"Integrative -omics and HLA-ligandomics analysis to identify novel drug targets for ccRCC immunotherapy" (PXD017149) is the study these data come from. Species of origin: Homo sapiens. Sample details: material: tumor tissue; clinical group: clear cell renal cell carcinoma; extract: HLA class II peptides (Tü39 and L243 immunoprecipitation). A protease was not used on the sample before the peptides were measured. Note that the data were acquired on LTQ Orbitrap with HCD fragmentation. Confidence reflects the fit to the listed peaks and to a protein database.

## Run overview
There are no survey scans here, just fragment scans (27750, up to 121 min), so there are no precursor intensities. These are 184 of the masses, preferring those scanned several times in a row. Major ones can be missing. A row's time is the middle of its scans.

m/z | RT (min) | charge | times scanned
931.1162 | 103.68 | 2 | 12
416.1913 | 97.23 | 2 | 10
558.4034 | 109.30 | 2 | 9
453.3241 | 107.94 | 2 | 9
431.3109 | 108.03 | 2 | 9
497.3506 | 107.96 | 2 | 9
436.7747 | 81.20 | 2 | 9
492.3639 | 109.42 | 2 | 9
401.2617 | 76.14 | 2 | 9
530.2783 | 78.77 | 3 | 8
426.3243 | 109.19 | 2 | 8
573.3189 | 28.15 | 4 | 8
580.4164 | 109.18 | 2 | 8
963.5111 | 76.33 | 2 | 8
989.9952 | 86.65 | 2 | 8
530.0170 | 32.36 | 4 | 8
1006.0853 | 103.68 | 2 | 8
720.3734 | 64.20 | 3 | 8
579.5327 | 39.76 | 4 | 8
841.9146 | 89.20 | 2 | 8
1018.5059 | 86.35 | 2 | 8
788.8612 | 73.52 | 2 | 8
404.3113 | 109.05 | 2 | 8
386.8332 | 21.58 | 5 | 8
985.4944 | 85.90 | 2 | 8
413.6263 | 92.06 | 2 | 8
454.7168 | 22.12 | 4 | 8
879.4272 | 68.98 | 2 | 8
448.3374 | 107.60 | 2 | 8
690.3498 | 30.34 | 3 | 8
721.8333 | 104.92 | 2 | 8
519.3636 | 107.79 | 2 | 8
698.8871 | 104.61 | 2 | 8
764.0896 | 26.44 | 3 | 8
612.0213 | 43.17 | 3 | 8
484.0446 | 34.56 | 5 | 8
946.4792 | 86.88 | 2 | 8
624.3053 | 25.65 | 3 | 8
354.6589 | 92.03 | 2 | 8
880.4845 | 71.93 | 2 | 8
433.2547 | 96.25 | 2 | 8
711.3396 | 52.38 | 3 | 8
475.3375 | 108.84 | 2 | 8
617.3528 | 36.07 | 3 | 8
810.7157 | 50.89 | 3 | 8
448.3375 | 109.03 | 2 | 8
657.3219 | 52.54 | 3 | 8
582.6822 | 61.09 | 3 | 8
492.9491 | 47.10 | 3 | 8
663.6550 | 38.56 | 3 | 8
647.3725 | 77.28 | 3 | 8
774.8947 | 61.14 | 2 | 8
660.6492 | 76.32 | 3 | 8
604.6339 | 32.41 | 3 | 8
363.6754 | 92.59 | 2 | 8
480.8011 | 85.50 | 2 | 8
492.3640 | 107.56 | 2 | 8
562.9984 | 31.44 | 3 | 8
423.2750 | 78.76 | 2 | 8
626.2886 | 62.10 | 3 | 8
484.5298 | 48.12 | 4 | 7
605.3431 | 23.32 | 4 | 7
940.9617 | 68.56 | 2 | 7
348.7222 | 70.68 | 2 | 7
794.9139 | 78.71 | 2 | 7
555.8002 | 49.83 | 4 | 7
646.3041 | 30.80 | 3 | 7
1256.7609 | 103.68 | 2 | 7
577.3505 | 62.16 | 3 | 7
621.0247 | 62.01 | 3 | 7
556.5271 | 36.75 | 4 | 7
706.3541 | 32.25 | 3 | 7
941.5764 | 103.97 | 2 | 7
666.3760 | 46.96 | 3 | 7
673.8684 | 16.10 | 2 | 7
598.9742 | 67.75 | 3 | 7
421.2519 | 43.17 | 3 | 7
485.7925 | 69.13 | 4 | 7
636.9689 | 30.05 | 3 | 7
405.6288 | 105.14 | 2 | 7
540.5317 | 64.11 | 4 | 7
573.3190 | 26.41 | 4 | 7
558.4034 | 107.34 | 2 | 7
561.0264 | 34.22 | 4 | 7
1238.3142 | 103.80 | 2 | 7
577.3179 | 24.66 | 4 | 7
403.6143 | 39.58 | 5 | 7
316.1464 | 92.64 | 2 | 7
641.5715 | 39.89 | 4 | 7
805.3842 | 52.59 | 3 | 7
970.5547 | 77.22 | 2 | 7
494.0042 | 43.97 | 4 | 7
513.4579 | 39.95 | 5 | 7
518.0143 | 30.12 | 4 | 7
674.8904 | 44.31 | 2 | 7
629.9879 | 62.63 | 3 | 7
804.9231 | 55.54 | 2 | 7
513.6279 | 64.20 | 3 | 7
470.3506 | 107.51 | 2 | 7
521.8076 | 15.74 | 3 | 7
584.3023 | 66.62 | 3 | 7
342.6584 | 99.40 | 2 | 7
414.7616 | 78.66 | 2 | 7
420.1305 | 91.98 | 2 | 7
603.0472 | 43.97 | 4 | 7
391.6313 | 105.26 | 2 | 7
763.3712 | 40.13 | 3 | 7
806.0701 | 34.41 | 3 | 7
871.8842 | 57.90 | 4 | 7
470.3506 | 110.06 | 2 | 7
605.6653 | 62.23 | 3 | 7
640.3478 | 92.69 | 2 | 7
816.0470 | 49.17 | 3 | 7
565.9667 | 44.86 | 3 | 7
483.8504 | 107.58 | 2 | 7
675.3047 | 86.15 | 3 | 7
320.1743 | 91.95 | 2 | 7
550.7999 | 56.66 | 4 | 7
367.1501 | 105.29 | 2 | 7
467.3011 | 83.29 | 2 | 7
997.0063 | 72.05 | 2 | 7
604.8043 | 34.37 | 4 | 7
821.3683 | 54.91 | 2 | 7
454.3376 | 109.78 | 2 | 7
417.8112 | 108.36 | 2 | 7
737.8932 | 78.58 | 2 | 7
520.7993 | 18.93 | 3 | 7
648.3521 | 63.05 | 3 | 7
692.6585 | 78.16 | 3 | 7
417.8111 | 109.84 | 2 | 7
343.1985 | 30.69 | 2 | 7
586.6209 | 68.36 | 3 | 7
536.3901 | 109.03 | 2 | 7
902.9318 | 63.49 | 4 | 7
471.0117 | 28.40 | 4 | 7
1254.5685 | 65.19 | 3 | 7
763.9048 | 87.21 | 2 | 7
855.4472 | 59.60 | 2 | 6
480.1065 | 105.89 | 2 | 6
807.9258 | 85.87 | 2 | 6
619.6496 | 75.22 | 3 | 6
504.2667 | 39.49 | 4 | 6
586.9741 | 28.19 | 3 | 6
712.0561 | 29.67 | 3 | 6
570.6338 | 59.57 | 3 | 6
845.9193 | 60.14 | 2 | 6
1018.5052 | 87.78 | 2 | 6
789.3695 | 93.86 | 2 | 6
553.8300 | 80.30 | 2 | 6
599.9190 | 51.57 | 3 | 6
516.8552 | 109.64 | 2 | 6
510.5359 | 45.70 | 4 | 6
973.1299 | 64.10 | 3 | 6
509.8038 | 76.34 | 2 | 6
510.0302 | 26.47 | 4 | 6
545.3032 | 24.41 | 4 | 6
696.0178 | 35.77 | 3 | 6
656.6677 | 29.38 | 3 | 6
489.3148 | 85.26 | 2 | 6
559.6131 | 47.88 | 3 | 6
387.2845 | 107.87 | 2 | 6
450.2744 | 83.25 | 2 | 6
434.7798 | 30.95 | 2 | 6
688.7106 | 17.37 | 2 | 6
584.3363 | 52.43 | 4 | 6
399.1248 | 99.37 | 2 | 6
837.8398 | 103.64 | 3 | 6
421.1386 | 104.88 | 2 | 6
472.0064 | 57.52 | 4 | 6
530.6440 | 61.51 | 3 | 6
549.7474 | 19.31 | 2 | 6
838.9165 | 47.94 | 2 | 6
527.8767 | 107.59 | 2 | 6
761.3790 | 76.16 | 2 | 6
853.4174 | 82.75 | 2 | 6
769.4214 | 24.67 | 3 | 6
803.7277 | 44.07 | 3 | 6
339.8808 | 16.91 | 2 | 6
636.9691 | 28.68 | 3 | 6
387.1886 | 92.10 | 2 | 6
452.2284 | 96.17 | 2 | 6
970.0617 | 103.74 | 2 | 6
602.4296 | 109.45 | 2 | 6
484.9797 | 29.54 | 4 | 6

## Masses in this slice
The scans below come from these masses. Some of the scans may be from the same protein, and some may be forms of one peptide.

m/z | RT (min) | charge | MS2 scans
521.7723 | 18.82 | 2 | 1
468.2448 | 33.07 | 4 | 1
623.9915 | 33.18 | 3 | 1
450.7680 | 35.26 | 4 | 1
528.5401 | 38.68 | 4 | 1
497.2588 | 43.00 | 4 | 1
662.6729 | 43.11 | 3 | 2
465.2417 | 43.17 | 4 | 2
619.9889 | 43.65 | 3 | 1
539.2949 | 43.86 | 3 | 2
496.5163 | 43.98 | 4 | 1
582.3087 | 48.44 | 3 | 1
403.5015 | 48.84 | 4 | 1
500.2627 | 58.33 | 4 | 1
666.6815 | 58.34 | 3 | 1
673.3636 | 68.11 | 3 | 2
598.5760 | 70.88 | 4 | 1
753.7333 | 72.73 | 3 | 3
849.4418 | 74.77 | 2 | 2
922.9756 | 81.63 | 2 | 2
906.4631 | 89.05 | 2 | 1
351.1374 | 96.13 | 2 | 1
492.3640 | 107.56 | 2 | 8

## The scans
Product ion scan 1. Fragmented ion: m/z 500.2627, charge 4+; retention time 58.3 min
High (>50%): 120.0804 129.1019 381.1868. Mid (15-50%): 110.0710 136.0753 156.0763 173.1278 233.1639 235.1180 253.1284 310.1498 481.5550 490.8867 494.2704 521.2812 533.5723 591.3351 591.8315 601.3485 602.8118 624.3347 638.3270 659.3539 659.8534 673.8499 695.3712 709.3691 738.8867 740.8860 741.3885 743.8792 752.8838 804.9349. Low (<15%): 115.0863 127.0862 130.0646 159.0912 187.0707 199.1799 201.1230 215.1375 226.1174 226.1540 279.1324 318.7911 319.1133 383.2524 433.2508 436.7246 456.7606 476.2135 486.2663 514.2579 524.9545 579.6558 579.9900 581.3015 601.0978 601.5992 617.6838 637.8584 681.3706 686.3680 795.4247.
Proposed peptide: DGSLWRYRAGLAASLAGPH
Probability: 0.90
Source protein: Extracellular superoxide dismutase [Cu-Zn] (SOD3, P08294)
Annotated peaks: 156.0763 = y1 | 253.1284 = y2 | 310.1498 = y3 | 381.1868 = y4 | 494.2704 = y5 | 581.3015 = y6 | 638.3270 = b11^2 | 673.8499 = b12^2 | 709.3691 = b13^2 | 752.8838 = b14^2 | 235.1180 = y2-H2O | 743.8792 = b14-H2O^2 | 226.1174 = int(AGP) | 110.0710 = H immonium | 136.0753 = Y immonium | 159.0912 = W immonium

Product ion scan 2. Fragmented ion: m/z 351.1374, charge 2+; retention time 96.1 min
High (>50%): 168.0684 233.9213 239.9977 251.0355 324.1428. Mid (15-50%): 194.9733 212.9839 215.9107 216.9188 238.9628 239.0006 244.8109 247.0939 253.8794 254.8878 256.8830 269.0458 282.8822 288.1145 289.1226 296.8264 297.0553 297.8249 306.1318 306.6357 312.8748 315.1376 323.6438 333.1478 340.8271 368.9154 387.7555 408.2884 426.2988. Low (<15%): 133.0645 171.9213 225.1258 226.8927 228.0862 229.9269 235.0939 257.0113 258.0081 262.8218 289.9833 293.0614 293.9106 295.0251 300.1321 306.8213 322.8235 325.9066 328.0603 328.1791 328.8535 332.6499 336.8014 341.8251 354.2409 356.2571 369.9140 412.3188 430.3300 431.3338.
Proposed peptide: no reliable match

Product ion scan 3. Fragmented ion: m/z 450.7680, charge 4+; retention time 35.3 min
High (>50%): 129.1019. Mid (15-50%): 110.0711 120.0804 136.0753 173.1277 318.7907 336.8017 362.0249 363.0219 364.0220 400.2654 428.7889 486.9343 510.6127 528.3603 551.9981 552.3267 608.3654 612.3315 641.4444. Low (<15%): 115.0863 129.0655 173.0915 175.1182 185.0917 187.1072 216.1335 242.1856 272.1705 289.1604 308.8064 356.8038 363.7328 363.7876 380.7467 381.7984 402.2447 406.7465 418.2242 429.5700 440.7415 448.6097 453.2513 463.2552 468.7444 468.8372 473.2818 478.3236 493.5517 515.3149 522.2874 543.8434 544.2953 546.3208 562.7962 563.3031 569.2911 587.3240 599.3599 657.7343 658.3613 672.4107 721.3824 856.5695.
Proposed peptide: GAQSLKEMVSKLKKPR
Probability: 0.99
Source protein: 6-phosphogluconate dehydrogenase, decarboxylating (PGD, P52209)
Annotated peaks: 175.1182 = y1 | 272.1705 = y2 | 400.2654 = y3 | 528.3603 = y4 | 641.4444 = y5 | 856.5695 = y7 | 428.7889 = y7^2 | 478.3236 = y8^2 | 543.8434 = y9^2 | 608.3654 = y10^2 | 672.4107 = y11^2 | 448.6097 = y11^3 | 515.3149 = y13^3 | 129.0655 = b2 | 599.3599 = y10-H2O^2

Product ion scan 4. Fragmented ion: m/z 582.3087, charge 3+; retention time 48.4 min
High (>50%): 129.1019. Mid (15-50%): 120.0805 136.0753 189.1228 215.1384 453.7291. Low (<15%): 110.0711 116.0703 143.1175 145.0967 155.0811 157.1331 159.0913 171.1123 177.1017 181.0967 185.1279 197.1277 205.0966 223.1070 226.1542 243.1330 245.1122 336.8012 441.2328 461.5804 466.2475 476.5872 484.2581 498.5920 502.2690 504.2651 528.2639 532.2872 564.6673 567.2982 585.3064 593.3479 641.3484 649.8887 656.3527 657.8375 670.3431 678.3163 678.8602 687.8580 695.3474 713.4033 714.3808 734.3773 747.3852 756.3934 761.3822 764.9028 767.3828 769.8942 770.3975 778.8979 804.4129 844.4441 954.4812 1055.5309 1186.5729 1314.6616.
Proposed peptide: EIKMTKMYKGFQALG
Probability: 0.90
Source protein: Metalloproteinase inhibitor 1 (TIMP1, P01033)
Annotated peaks: 189.1228 = y2 | 243.1330 = b2 | 502.2690 = b4 | 778.8979 = b13^2 | 171.1123 = y2-H2O | 484.2581 = b4-H2O | 585.3064 = b5-H2O | 713.4033 = b6-H2O | 714.3808 = b6-NH3 | 844.4441 = b7-H2O | 670.3431 = b11-H2O^2 | 734.3773 = b12-H2O^2 | 769.8942 = b13-H2O^2 | 215.1384 = a2 | 120.0805 = F immonium | 136.0753 = Y immonium | 770.3975 = b13-H2O^2 M+1

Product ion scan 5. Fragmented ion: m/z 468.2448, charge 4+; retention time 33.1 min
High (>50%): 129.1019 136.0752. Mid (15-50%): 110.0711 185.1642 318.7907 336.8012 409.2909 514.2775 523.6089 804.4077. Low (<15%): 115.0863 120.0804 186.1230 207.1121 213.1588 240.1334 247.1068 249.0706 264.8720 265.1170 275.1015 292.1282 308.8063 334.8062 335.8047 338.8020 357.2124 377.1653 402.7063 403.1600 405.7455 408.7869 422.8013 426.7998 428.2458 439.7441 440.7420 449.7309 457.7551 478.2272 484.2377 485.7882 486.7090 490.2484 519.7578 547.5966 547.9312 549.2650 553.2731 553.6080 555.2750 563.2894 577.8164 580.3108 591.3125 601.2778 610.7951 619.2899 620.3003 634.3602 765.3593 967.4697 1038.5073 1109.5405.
Proposed peptide: IVKEYQAAYGKELKDD
Probability: 0.99
Source protein: Annexin A3 (ANXA3, P12429)
Annotated peaks: 249.0706 = y2 | 377.1653 = y3 | 490.2484 = y4 | 619.2899 = y5 | 804.4077 = y7 | 402.7063 = y7^2 | 967.4697 = y8 | 484.2377 = y8^2 | 1038.5073 = y9 | 519.7578 = y9^2 | 1109.5405 = y10 | 555.2750 = y10^2 | 765.3593 = y13^2 | 553.2731 = y14^3 | 213.1588 = b2 | 601.2778 = y5-H2O | 610.7951 = y11-NH3^2 | 185.1642 = a2 | 292.1282 = int(AYG) | 357.2124 = int(VKE) | 428.2458 = int(GKEL) | 478.2272 = int(YGKE) | 549.2650 = int(KEYQ) | 136.0752 = Y immonium | 553.6080 = y14^3 M+1

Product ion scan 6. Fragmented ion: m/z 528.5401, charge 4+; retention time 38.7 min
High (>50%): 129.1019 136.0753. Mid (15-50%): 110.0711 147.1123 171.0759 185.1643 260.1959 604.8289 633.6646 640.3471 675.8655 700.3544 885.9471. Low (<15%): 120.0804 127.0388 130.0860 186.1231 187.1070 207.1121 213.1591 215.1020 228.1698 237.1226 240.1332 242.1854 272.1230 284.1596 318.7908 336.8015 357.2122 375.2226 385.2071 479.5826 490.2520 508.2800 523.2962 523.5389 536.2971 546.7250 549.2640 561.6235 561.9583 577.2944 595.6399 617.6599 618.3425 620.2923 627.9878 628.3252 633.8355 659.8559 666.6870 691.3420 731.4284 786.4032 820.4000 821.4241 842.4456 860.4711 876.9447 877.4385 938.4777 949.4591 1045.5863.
Compared with scan 5, the neutral mass is about 241.18 Da heavier. The peaks in common include that scan's b2. Shifted by that mass: scan 5's y2 to 490.2520 (y4 here), y3 to 618.3425 (y5 here), y4 to 731.4284 (y6 here), y5 to 860.4711 (y7 here), y7 to 1045.5863 (y9 here).
Proposed peptide: IVKEYQAAYGKELKDDLK
Probability: 0.99
Source protein: Annexin A3 (ANXA3, P12429)
Annotated peaks: 147.1123 = y1 | 260.1959 = y2 | 375.2226 = y3 | 490.2520 = y4 | 618.3425 = y5 | 731.4284 = y6 | 860.4711 = y7 | 1045.5863 = y9 | 523.2962 = y9^2 | 604.8289 = y10^2 | 640.3471 = y11^2 | 675.8655 = y12^2 | 821.4241 = y14^2 | 885.9471 = y15^2 | 633.6646 = y16^3 | 666.6870 = y17^3 | 213.1591 = b2 | 129.1019 = y1-H2O | 130.0860 = y1-NH3 | 242.1854 = y2-H2O | 357.2122 = y3-H2O | 876.9447 = y15-H2O^2 | 877.4385 = y15-NH3^2 | 185.1643 = a2 | 186.1231 = int(GK) | 228.1698 = int(VK) | 549.2640 = int(KEYQ) | 136.0753 = Y immonium

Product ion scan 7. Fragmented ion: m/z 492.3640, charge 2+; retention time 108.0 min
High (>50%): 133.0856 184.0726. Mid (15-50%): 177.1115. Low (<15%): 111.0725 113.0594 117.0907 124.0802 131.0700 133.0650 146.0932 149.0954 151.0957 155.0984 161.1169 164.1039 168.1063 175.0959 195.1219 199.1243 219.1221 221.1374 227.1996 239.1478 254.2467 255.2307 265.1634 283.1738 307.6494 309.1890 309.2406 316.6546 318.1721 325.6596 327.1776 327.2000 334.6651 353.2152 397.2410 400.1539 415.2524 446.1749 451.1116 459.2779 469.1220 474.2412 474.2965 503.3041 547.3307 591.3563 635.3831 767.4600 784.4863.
Proposed peptide: no reliable match

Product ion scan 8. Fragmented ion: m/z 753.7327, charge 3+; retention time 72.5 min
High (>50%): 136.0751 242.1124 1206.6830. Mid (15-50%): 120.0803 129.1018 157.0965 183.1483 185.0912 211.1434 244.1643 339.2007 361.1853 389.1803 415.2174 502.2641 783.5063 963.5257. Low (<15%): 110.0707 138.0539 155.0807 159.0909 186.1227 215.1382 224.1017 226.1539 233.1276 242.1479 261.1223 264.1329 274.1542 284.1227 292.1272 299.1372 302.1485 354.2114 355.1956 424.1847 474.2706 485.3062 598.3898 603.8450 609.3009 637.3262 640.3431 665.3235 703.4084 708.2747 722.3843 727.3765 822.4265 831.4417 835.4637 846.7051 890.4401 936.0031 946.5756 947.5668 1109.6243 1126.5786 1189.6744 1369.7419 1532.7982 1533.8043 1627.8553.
Proposed peptide: SPGFPLQYYPYYGKLLQPK
Probability: 0.99
Source protein: Sodium/potassium-transporting ATPase subunit beta-1 (ATP1B1, P05026)
Annotated peaks: 244.1643 = y2 | 485.3062 = y4 | 598.3898 = y5 | 783.5063 = y7 | 946.5756 = y8 | 1109.6243 = y9 | 1206.6830 = y10 | 603.8450 = y10^2 | 1369.7419 = y11 | 1532.7982 = y12 | 936.0031 = y15^2 | 185.0912 = b2 | 242.1124 = b3 | 389.1803 = b4 | 727.3765 = b7 | 890.4401 = b8 | 129.1018 = y1-H2O | 226.1539 = y2-H2O | 354.2114 = y3-H2O | 355.1956 = y3-NH3 | 822.4265 = y13-NH3^2 | 224.1017 = b3-H2O | 157.0965 = a2 | 361.1853 = a4 | 155.0807 = int(PG) | 183.1483 = int(PL-CO) | 186.1227 = int(GK) | 211.1434 = int(PL) | 233.1276 = int(YP-CO) | 242.1479 = int(LQ) | 261.1223 = int(YP) | 264.1329 = int(QY-CO) | 292.1272 = int(QY) | 302.1485 = int(PGF) | 339.2007 = int(PLQ) | 424.1847 = int(YYP) | 502.2641 = int(PLQY) | 609.3009 = int(PYYGK) | 640.3431 = int(PGFPLQ) | 665.3235 = int(PLQYY) | 722.3843 = int(PYYGKL) | 120.0803 = F immonium | 136.0751 = Y immonium | 1533.8043 = y12 M+1

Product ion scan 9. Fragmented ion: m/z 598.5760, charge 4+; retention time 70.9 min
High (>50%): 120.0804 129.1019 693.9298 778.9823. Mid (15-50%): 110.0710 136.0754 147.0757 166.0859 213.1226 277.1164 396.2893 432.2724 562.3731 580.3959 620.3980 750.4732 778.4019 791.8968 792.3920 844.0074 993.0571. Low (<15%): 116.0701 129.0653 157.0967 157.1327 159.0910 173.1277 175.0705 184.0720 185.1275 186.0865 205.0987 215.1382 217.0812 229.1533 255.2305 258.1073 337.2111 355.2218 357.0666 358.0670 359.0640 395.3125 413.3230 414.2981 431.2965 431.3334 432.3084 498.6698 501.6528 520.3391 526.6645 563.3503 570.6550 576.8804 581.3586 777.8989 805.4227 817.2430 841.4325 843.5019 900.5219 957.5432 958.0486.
Proposed peptide: SSTMANNEGLFSLVARKLSRPL
Probability: 0.99
Source protein: Nicotinamide N-methyltransferase (NNMT, P40261)
Annotated peaks: 229.1533 = y2 | 520.3391 = y9^2 | 576.8804 = y10^2 | 620.3980 = y11^2 | 693.9298 = y12^2 | 750.4732 = y13^2 | 778.9823 = y14^2 | 843.5019 = y15^2 | 900.5219 = y16^2 | 957.5432 = y17^2 | 993.0571 = y18^2 | 175.0705 = b2 | 258.1073 = b3-H2O | 147.0757 = a2 | 120.0804 = F immonium | 844.0074 = y15^2 M+1 | 958.0486 = y17^2 M+1

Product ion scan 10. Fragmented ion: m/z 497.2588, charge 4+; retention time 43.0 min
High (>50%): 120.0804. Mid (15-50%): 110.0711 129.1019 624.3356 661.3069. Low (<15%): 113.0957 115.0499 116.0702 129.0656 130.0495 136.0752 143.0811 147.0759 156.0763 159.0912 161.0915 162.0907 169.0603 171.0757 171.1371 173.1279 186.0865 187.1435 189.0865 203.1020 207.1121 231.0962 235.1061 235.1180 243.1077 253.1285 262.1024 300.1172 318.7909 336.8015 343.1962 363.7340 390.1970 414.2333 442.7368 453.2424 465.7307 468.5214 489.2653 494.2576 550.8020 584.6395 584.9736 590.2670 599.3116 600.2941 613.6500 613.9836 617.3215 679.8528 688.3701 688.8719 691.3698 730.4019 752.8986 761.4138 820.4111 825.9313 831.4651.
Proposed peptide: FSTEFQRMKTLQVKDQ
Probability: 0.99
Source protein: Macrophage-expressed gene 1 protein (MPEG1, Q2M385)
Annotated peaks: 147.0759 = y1 | 262.1024 = y2 | 390.1970 = y3 | 489.2653 = y4 | 617.3215 = y5 | 730.4019 = y6 | 761.4138 = y12^2 | 825.9313 = y13^2 | 584.6395 = y14^3 | 613.6500 = y15^3 | 235.1061 = b2 | 613.9836 = b15^3 | 129.0656 = y1-H2O | 130.0495 = y1-NH3 | 599.3116 = y5-H2O | 600.2941 = y5-NH3 | 752.8986 = y12-NH3^2 | 207.1121 = a2 | 343.1962 = int(TLQ) | 120.0804 = F immonium | 584.9736 = y14^3 M+1

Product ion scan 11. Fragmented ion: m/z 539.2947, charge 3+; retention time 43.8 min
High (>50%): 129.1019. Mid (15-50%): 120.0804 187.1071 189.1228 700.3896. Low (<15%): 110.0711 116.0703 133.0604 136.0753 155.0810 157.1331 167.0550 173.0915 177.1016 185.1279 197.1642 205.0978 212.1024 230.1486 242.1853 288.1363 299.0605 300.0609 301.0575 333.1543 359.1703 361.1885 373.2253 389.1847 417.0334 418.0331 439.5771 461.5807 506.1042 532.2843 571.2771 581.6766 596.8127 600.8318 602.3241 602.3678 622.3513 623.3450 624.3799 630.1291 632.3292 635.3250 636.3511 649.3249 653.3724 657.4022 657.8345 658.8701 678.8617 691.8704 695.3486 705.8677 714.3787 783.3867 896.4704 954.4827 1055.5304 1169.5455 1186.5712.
Compared with scan 4, the neutral mass is about 129.04 Da lighter. The peaks in common include that scan's y2. Shifted by that mass, divided by the ion's charge: scan 4's b4 to 373.2253 (b3 here), b13^2 to 714.3787 (b12^2 here).
Proposed peptide: IKMTKMYKGFQALG
Probability: 0.90
Source protein: Metalloproteinase inhibitor 1 (TIMP1, P01033)
Annotated peaks: 189.1228 = y2 | 242.1853 = b2 | 373.2253 = b3 | 602.3678 = b5 | 896.4704 = b7 | 678.8617 = b11^2 | 714.3787 = b12^2 | 705.8677 = b12-NH3^2 | 333.1543 = int(GFQ) | 361.1885 = int(KMT) | 120.0804 = F immonium | 136.0753 = Y immonium

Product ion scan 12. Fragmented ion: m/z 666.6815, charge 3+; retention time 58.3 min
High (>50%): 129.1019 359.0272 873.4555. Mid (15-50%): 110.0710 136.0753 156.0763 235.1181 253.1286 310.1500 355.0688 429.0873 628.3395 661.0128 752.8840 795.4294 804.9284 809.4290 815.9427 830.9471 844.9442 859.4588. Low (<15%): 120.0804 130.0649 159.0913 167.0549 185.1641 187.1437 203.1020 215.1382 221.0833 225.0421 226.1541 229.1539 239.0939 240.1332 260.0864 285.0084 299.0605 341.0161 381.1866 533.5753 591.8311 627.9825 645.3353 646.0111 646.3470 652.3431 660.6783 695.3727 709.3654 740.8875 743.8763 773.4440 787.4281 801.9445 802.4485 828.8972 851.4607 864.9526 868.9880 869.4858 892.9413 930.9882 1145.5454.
Same neutral mass as scan 1, in a different charge state and at about the same time. The peaks in common include scan 1's b13^2, b14^2, y1, y2, y3 and y4.
Proposed peptide: DGSLWRYRAGLAASLAGPH
Probability: 0.90
Source protein: Extracellular superoxide dismutase [Cu-Zn] (SOD3, P08294)
Annotated peaks: 156.0763 = y1 | 253.1286 = y2 | 310.1500 = y3 | 381.1866 = y4 | 652.3431 = y7 | 628.3395 = y18^3 | 260.0864 = b3 | 709.3654 = b13^2 | 752.8840 = b14^2 | 809.4290 = b15^2 | 844.9442 = b16^2 | 873.4555 = b17^2 | 235.1181 = y2-H2O | 804.9284 = y15-NH3^2 | 1145.5454 = b10-NH3 | 743.8763 = b14-H2O^2 | 660.6783 = precursor-H2O^3 | 110.0710 = H immonium | 136.0753 = Y immonium | 159.0913 = W immonium | 661.0128 = precursor-H2O^3 M+1

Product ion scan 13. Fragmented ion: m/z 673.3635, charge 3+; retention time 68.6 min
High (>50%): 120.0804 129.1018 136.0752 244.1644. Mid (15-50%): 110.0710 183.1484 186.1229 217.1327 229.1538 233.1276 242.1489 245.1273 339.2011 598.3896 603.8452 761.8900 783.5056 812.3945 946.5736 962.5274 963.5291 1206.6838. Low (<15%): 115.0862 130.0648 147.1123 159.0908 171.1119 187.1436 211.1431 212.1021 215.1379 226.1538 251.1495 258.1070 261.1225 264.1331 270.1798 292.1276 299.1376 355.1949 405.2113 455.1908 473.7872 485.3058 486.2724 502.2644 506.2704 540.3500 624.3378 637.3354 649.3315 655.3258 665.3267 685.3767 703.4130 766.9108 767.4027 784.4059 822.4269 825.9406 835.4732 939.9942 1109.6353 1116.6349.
Relative to scan 8, the neutral mass is about 241.11 Da lighter. The peaks in common include that scan's y2, y4, y5, y7, y8, y9, y10 and y10^2. Moved by the same mass: scan 8's b7 to 486.2724 (b4 here), b8 to 649.3315 (b5 here).
Proposed peptide: FPLQYYPYYGKLLQPK
Probability: 0.99
Source protein: Sodium/potassium-transporting ATPase subunit beta-1 (ATP1B1, P05026)
Annotated peaks: 147.1123 = y1 | 244.1644 = y2 | 485.3058 = y4 | 598.3896 = y5 | 783.5056 = y7 | 946.5736 = y8 | 473.7872 = y8^2 | 1109.6353 = y9 | 1206.6838 = y10 | 603.8452 = y10^2 | 685.3767 = y11^2 | 766.9108 = y12^2 | 624.3378 = y15^3 | 245.1273 = b2 | 486.2724 = b4 | 649.3315 = b5 | 812.3945 = b6 | 129.1018 = y1-H2O | 226.1538 = y2-H2O | 355.1949 = y3-NH3 | 822.4269 = y13-NH3^2 | 217.1327 = a2 | 183.1484 = int(PL-CO) | 186.1229 = int(GK) | 211.1431 = int(PL) | 233.1276 = int(YP-CO) | 242.1489 = int(LQ) | 261.1225 = int(YP) | 264.1331 = int(QY-CO) | 292.1276 = int(QY) | 339.2011 = int(PLQ) | 405.2113 = int(LQY) | 455.1908 = int(QYY) | 502.2644 = int(PLQY) | 665.3267 = int(PLQYY) | 120.0804 = F immonium | 136.0752 = Y immonium

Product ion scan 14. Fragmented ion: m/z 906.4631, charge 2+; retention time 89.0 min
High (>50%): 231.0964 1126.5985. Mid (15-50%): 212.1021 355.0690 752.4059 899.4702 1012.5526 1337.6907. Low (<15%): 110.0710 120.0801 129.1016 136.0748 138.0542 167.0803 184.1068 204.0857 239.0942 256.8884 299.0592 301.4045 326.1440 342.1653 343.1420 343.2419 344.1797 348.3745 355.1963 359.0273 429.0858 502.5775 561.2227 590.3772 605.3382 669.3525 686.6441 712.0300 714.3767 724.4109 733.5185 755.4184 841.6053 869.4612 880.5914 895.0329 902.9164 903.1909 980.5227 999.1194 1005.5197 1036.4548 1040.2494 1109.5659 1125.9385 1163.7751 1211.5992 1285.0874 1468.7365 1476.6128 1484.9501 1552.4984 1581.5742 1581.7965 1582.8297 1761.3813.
Proposed peptide: SGLPLHFFINPNMLPD
Probability: 0.99
Source protein: Macrophage-expressed gene 1 protein (MPEG1, Q2M385)
Annotated peaks: 231.0964 = y2 | 344.1797 = y3 | 355.1963 = b4 | 605.3382 = b6 | 752.4059 = b7 | 899.4702 = b8 | 1012.5526 = b9 | 1126.5985 = b10 | 1337.6907 = b12 | 669.3525 = b12^2 | 1468.7365 = b13 | 1109.5659 = b10-NH3 | 724.4109 = a7 | 184.1068 = int(NP-CO) | 212.1021 = int(NP) | 326.1440 = int(NPN) | 343.1420 = int(PNM) | 755.4184 = int(PLHFFI) | 110.0710 = H immonium | 120.0801 = F immonium

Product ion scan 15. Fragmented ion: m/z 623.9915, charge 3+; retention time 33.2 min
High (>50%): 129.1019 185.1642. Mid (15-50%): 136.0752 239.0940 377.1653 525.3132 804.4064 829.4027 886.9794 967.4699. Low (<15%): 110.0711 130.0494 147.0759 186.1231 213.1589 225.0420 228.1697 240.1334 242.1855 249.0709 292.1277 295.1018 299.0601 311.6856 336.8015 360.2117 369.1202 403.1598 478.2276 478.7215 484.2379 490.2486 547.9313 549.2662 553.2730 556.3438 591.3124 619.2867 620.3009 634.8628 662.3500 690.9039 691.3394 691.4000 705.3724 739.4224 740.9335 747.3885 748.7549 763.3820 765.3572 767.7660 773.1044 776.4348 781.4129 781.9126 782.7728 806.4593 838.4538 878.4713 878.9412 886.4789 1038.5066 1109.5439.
Same neutral mass as scan 5, at another charge and at about the same time. The peaks in common include that scan's y5, y7, y8, y8^2, y9, y10, y13^2 and y14^3.
Proposed peptide: IVKEYQAAYGKELKDD
Probability: 0.99
Source protein: Annexin A3 (ANXA3, P12429)
Annotated peaks: 249.0709 = y2 | 377.1653 = y3 | 490.2486 = y4 | 619.2867 = y5 | 747.3885 = y6 | 804.4064 = y7 | 967.4699 = y8 | 484.2379 = y8^2 | 1038.5066 = y9 | 1109.5439 = y10 | 765.3572 = y13^2 | 829.4027 = y14^2 | 553.2730 = y14^3 | 878.9412 = y15^2 | 213.1589 = b2 | 185.1642 = a2 | 292.1277 = int(AYG) | 478.2276 = int(YGKE) | 549.2662 = int(KEYQ) | 136.0752 = Y immonium

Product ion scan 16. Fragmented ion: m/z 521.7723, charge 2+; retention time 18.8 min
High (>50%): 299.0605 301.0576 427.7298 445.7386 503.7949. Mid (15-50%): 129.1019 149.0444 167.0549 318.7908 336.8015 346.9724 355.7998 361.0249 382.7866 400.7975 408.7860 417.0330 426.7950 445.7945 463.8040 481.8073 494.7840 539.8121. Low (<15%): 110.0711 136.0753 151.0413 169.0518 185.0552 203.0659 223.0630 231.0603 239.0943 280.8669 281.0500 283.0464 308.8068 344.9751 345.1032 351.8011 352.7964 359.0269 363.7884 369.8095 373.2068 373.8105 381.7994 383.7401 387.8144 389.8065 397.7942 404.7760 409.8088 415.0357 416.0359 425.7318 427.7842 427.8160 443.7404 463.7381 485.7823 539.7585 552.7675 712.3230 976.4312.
Proposed peptide: not identified

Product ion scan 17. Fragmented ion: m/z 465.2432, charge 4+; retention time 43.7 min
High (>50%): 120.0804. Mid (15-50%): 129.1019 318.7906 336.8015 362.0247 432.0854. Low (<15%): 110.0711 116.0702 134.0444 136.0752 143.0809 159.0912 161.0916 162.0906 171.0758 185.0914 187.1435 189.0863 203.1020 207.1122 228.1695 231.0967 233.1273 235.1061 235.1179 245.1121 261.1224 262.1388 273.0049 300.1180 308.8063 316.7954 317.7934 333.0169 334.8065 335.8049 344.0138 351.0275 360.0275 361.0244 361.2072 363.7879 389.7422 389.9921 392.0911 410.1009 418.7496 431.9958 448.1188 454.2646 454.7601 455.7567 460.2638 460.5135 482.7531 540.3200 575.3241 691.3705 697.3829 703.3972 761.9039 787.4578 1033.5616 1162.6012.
Against scan 10, the neutral mass is about 128.06 Da lighter. The peaks in common include scan 10's b2. Moved by the same mass, divided by the ion's charge: scan 10's y2 to 134.0444 (y1 here), y3 to 262.1388 (y2 here), y4 to 361.2072 (y3 here), y12^2 to 697.3829 (y11^2 here), y13^2 to 761.9039 (y12^2 here).
Proposed peptide: FSTEFQRMKTLQVKD
Probability: 0.99
Source protein: Macrophage-expressed gene 1 protein (MPEG1, Q2M385)
Annotated peaks: 134.0444 = y1 | 262.1388 = y2 | 361.2072 = y3 | 703.3972 = y6 | 697.3829 = y11^2 | 761.9039 = y12^2 | 235.1061 = b2 | 245.1121 = y2-NH3 | 207.1122 = a2 | 120.0804 = F immonium

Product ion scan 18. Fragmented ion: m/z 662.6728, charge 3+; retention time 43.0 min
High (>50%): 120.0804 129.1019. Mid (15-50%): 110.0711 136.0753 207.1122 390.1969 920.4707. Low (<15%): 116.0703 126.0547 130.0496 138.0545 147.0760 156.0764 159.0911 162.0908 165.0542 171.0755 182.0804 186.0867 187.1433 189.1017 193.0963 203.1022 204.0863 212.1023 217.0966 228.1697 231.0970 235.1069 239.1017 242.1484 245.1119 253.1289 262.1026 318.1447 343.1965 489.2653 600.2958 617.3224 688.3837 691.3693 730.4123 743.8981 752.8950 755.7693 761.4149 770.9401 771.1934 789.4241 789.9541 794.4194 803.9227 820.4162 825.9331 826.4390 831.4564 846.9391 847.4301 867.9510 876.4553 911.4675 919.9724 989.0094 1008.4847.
Same neutral mass as scan 10, at another charge and at about the same time. Shared peaks include that scan's y1, y2, y3, y4, y5, y6, y12^2 and y13^2.
Proposed peptide: FSTEFQRMKTLQVKDQ
Probability: 0.99
Source protein: Macrophage-expressed gene 1 protein (MPEG1, Q2M385)
Annotated peaks: 147.0760 = y1 | 262.1026 = y2 | 390.1969 = y3 | 489.2653 = y4 | 617.3224 = y5 | 730.4123 = y6 | 831.4564 = y7 | 761.4149 = y12^2 | 825.9331 = y13^2 | 876.4553 = y14^2 | 919.9724 = y15^2 | 235.1069 = b2 | 920.4707 = b15^2 | 130.0496 = y1-NH3 | 600.2958 = y5-NH3 | 752.8950 = y12-NH3^2 | 867.9510 = y14-NH3^2 | 217.0966 = b2-H2O | 318.1447 = b3-H2O | 911.4675 = b15-H2O^2 | 207.1122 = a2 | 203.1022 = int(TE-CO) | 228.1697 = int(VK) | 231.0970 = int(TE) | 242.1484 = int(LQ) | 343.1965 = int(TLQ) | 120.0804 = F immonium | 826.4390 = y13^2 M+1

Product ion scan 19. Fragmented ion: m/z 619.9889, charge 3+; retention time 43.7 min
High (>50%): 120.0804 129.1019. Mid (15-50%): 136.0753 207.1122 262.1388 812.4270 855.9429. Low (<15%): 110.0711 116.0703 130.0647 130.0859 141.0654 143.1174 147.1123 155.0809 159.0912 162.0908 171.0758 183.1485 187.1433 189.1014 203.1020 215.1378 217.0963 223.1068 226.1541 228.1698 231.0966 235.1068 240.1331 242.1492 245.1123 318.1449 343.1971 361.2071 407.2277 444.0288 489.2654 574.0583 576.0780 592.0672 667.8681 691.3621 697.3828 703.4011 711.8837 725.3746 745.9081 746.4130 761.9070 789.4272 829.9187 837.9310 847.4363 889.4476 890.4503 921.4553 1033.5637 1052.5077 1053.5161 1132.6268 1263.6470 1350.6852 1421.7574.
The same neutral mass as scan 17, in a different charge state and at about the same time. Recurring here: scan 17's b2, y2, y3, y6, y11^2 and y12^2.
Proposed peptide: FSTEFQRMKTLQVKD
Probability: 0.99
Source protein: Macrophage-expressed gene 1 protein (MPEG1, Q2M385)
Annotated peaks: 262.1388 = y2 | 361.2071 = y3 | 489.2654 = y4 | 703.4011 = y6 | 697.3828 = y11^2 | 761.9070 = y12^2 | 812.4270 = y13^2 | 855.9429 = y14^2 | 235.1068 = b2 | 245.1123 = y2-NH3 | 343.1971 = y3-H2O | 847.4363 = y14-NH3^2 | 217.0963 = b2-H2O | 318.1449 = b3-H2O | 207.1122 = a2 | 187.1433 = int(TL-CO) | 203.1020 = int(TE-CO) | 215.1378 = int(TL) | 228.1698 = int(VK) | 231.0966 = int(TE) | 242.1492 = int(LQ) | 120.0804 = F immonium

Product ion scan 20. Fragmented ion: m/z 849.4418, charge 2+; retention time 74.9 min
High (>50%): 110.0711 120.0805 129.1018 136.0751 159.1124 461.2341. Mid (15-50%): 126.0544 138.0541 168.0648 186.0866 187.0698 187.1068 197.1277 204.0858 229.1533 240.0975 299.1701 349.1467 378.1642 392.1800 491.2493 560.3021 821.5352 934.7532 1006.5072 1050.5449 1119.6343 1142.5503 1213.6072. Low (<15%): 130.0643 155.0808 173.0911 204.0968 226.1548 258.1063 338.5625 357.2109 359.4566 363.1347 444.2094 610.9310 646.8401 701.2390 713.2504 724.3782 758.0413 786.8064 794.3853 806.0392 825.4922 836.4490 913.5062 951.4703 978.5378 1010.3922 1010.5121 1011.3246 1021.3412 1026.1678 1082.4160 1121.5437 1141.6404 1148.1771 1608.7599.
Proposed peptide: SVIGQYVDYLVKEQG
Probability: 0.99
Source protein: N-acetylneuraminate lyase (NPL, Q9BXD5)
Annotated peaks: 204.0968 = y2 | 461.2341 = y4 | 560.3021 = y5 | 836.4490 = y7 | 951.4703 = y8 | 1050.5449 = y9 | 1213.6072 = y10 | 187.1068 = b2 | 357.2109 = b4 | 186.0866 = y2-H2O | 187.0698 = y2-NH3 | 444.2094 = y4-NH3 | 1121.5437 = b10-NH3 | 159.1124 = a2 | 299.1701 = int(IGQ) | 349.1467 = int(GQY) | 378.1642 = int(YVD) | 392.1800 = int(DYL) | 491.2493 = int(VDYL) | 136.0751 = Y immonium

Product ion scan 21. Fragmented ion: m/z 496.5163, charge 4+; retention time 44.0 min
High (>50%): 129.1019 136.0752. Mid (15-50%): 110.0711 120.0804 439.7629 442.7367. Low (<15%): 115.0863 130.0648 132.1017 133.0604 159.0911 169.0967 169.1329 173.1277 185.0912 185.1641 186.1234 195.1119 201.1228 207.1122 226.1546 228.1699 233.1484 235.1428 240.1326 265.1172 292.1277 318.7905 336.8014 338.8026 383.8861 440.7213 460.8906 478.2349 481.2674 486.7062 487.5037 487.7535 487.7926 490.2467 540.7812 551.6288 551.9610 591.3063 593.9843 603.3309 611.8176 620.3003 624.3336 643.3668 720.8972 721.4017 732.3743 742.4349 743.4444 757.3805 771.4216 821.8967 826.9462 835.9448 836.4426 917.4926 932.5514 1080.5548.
Compared with scan 15, the neutral mass is about 113.08 Da heavier. Moved by the same mass: scan 15's y3 to 490.2467 (y4 here), y4 to 603.3309 (y5 here), y5 to 732.3743 (y6 here), y7 to 917.4926 (y8 here), y8 to 1080.5548 (y9 here).
Proposed peptide: IVKEYQAAYGKELKDDL
Probability: 0.99
Source protein: Annexin A3 (ANXA3, P12429)
Annotated peaks: 132.1017 = y1 | 490.2467 = y4 | 603.3309 = y5 | 732.3743 = y6 | 917.4926 = y8 | 1080.5548 = y9 | 540.7812 = y9^2 | 611.8176 = y11^2 | 757.3805 = y13^2 | 821.8967 = y14^2 | 185.1641 = a2 | 292.1277 = int(AYG) | 136.0752 = Y immonium

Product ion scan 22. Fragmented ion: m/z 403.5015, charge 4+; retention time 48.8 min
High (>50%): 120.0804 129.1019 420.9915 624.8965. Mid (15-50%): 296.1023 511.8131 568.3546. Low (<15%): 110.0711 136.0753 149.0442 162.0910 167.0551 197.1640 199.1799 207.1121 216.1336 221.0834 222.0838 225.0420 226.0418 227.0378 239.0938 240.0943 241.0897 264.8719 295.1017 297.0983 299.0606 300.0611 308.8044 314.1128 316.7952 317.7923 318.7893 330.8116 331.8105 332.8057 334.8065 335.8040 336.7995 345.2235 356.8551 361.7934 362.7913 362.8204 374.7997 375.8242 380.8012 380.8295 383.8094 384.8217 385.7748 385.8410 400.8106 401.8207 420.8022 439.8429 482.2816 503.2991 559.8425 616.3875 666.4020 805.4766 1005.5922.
Proposed peptide: FSKLLSLRALHLRG
Probability: 0.90
Source protein: Toll-like receptor 8 (TLR8, Q9NR97)
Annotated peaks: 345.2235 = y3 | 482.2816 = y4 | 666.4020 = y6 | 511.8131 = y9^2 | 568.3546 = y10^2 | 624.8965 = y11^2 | 805.4766 = y7-NH3 | 1005.5922 = y9-NH3 | 503.2991 = y9-NH3^2 | 559.8425 = y10-NH3^2 | 616.3875 = y11-NH3^2 | 207.1121 = a2 | 110.0711 = H immonium | 120.0804 = F immonium

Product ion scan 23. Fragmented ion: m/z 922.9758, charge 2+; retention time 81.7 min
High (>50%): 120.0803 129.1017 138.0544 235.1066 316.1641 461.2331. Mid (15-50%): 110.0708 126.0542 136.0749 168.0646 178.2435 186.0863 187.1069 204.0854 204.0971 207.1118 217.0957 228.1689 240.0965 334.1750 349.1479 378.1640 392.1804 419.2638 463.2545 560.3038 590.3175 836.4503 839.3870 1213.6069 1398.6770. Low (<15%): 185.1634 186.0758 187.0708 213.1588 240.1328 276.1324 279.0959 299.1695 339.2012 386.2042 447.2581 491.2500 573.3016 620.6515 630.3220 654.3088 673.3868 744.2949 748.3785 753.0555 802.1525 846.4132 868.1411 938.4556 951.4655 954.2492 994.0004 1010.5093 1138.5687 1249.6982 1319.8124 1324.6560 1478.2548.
Against scan 20, this peptide measures about 147.07 Da heavier. Shared peaks include scan 20's y2, y4, y5, y7, y8 and y10. Moved by the same mass: that scan's b2 to 334.1750 (b3 here).
Proposed peptide: FSVIGQYVDYLVKEQG
Probability: 0.99
Source protein: N-acetylneuraminate lyase (NPL, Q9BXD5)
Annotated peaks: 204.0971 = y2 | 461.2331 = y4 | 560.3038 = y5 | 673.3868 = y6 | 836.4503 = y7 | 951.4655 = y8 | 1213.6069 = y10 | 1398.6770 = y12 | 235.1066 = b2 | 334.1750 = b3 | 447.2581 = b4 | 186.0863 = y2-H2O | 187.0708 = y2-NH3 | 217.0957 = b2-H2O | 316.1641 = b3-H2O | 207.1118 = a2 | 419.2638 = a4 | 185.1634 = int(VI-CO) | 187.1069 = int(SV) | 213.1588 = int(VI) | 228.1689 = int(VK) | 279.0959 = int(DY) | 299.1695 = int(IGQ) | 349.1479 = int(GQY) | 378.1640 = int(YVD) | 386.2042 = int(KEQ) | 392.1804 = int(DYL) | 491.2500 = int(VDYL) | 120.0803 = F immonium | 136.0749 = Y immonium

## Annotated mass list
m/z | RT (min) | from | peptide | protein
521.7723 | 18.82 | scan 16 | unknown | -
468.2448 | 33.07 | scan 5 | IVKEYQAAYGKELKDD | ANXA3
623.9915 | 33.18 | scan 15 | IVKEYQAAYGKELKDD | ANXA3
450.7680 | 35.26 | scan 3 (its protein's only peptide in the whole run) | GAQSLKEMVSKLKKPR | PGD (rests on one peptide)
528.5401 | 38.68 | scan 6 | IVKEYQAAYGKELKDDLK | ANXA3
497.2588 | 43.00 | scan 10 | FSTEFQRMKTLQVKDQ | MPEG1
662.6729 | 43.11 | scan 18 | FSTEFQRMKTLQVKDQ | MPEG1
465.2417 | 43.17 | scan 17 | FSTEFQRMKTLQVKD | MPEG1
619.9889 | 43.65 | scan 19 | FSTEFQRMKTLQVKD | MPEG1
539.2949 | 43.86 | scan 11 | IKMTKMYKGFQALG | TIMP1
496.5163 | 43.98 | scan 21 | IVKEYQAAYGKELKDDL | ANXA3
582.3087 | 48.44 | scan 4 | EIKMTKMYKGFQALG | TIMP1
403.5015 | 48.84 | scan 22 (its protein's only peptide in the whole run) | FSKLLSLRALHLRG | TLR8 (rests on one peptide)
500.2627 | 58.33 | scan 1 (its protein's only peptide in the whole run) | DGSLWRYRAGLAASLAGPH | SOD3 (rests on one peptide)
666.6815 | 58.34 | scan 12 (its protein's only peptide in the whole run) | DGSLWRYRAGLAASLAGPH | SOD3 (rests on one peptide)
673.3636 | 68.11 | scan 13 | FPLQYYPYYGKLLQPK | ATP1B1
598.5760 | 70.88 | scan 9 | SSTMANNEGLFSLVARKLSRPL | NNMT
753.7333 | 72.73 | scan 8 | SPGFPLQYYPYYGKLLQPK | ATP1B1
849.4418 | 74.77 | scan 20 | SVIGQYVDYLVKEQG | NPL
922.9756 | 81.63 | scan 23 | FSVIGQYVDYLVKEQG | NPL
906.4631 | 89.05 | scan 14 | SGLPLHFFINPNMLPD | MPEG1
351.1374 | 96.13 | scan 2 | unknown | -
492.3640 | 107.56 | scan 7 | likely a PEG-type polymer or detergent, in a series 44.026 Da apart in neutral mass | -

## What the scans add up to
- Scans 4 and 11: 2 peptides of Metalloproteinase inhibitor 1 (TIMP1, P01033). These scans cover residues 62-76 of its 207 residues.
- Scans 5, 6, 15 and 21: 3 peptides of Annexin A3 (ANXA3, P12429). These scans cover residues 56-73 of its 323 residues.
- Scans 8 and 13: 2 peptides of Sodium/potassium-transporting ATPase subunit beta-1 (ATP1B1, P05026). These scans cover residues 235-253 of its 303 residues.
- Scans 10, 14, 17, 18 and 19: 3 peptides of Macrophage-expressed gene 1 protein (MPEG1, Q2M385). These scans cover residues 129-144 and 306-321 of its 716 residues.
- Scans 20 and 23: 2 peptides of N-acetylneuraminate lyase (NPL, Q9BXD5). These scans cover residues 27-42 of its 320 residues.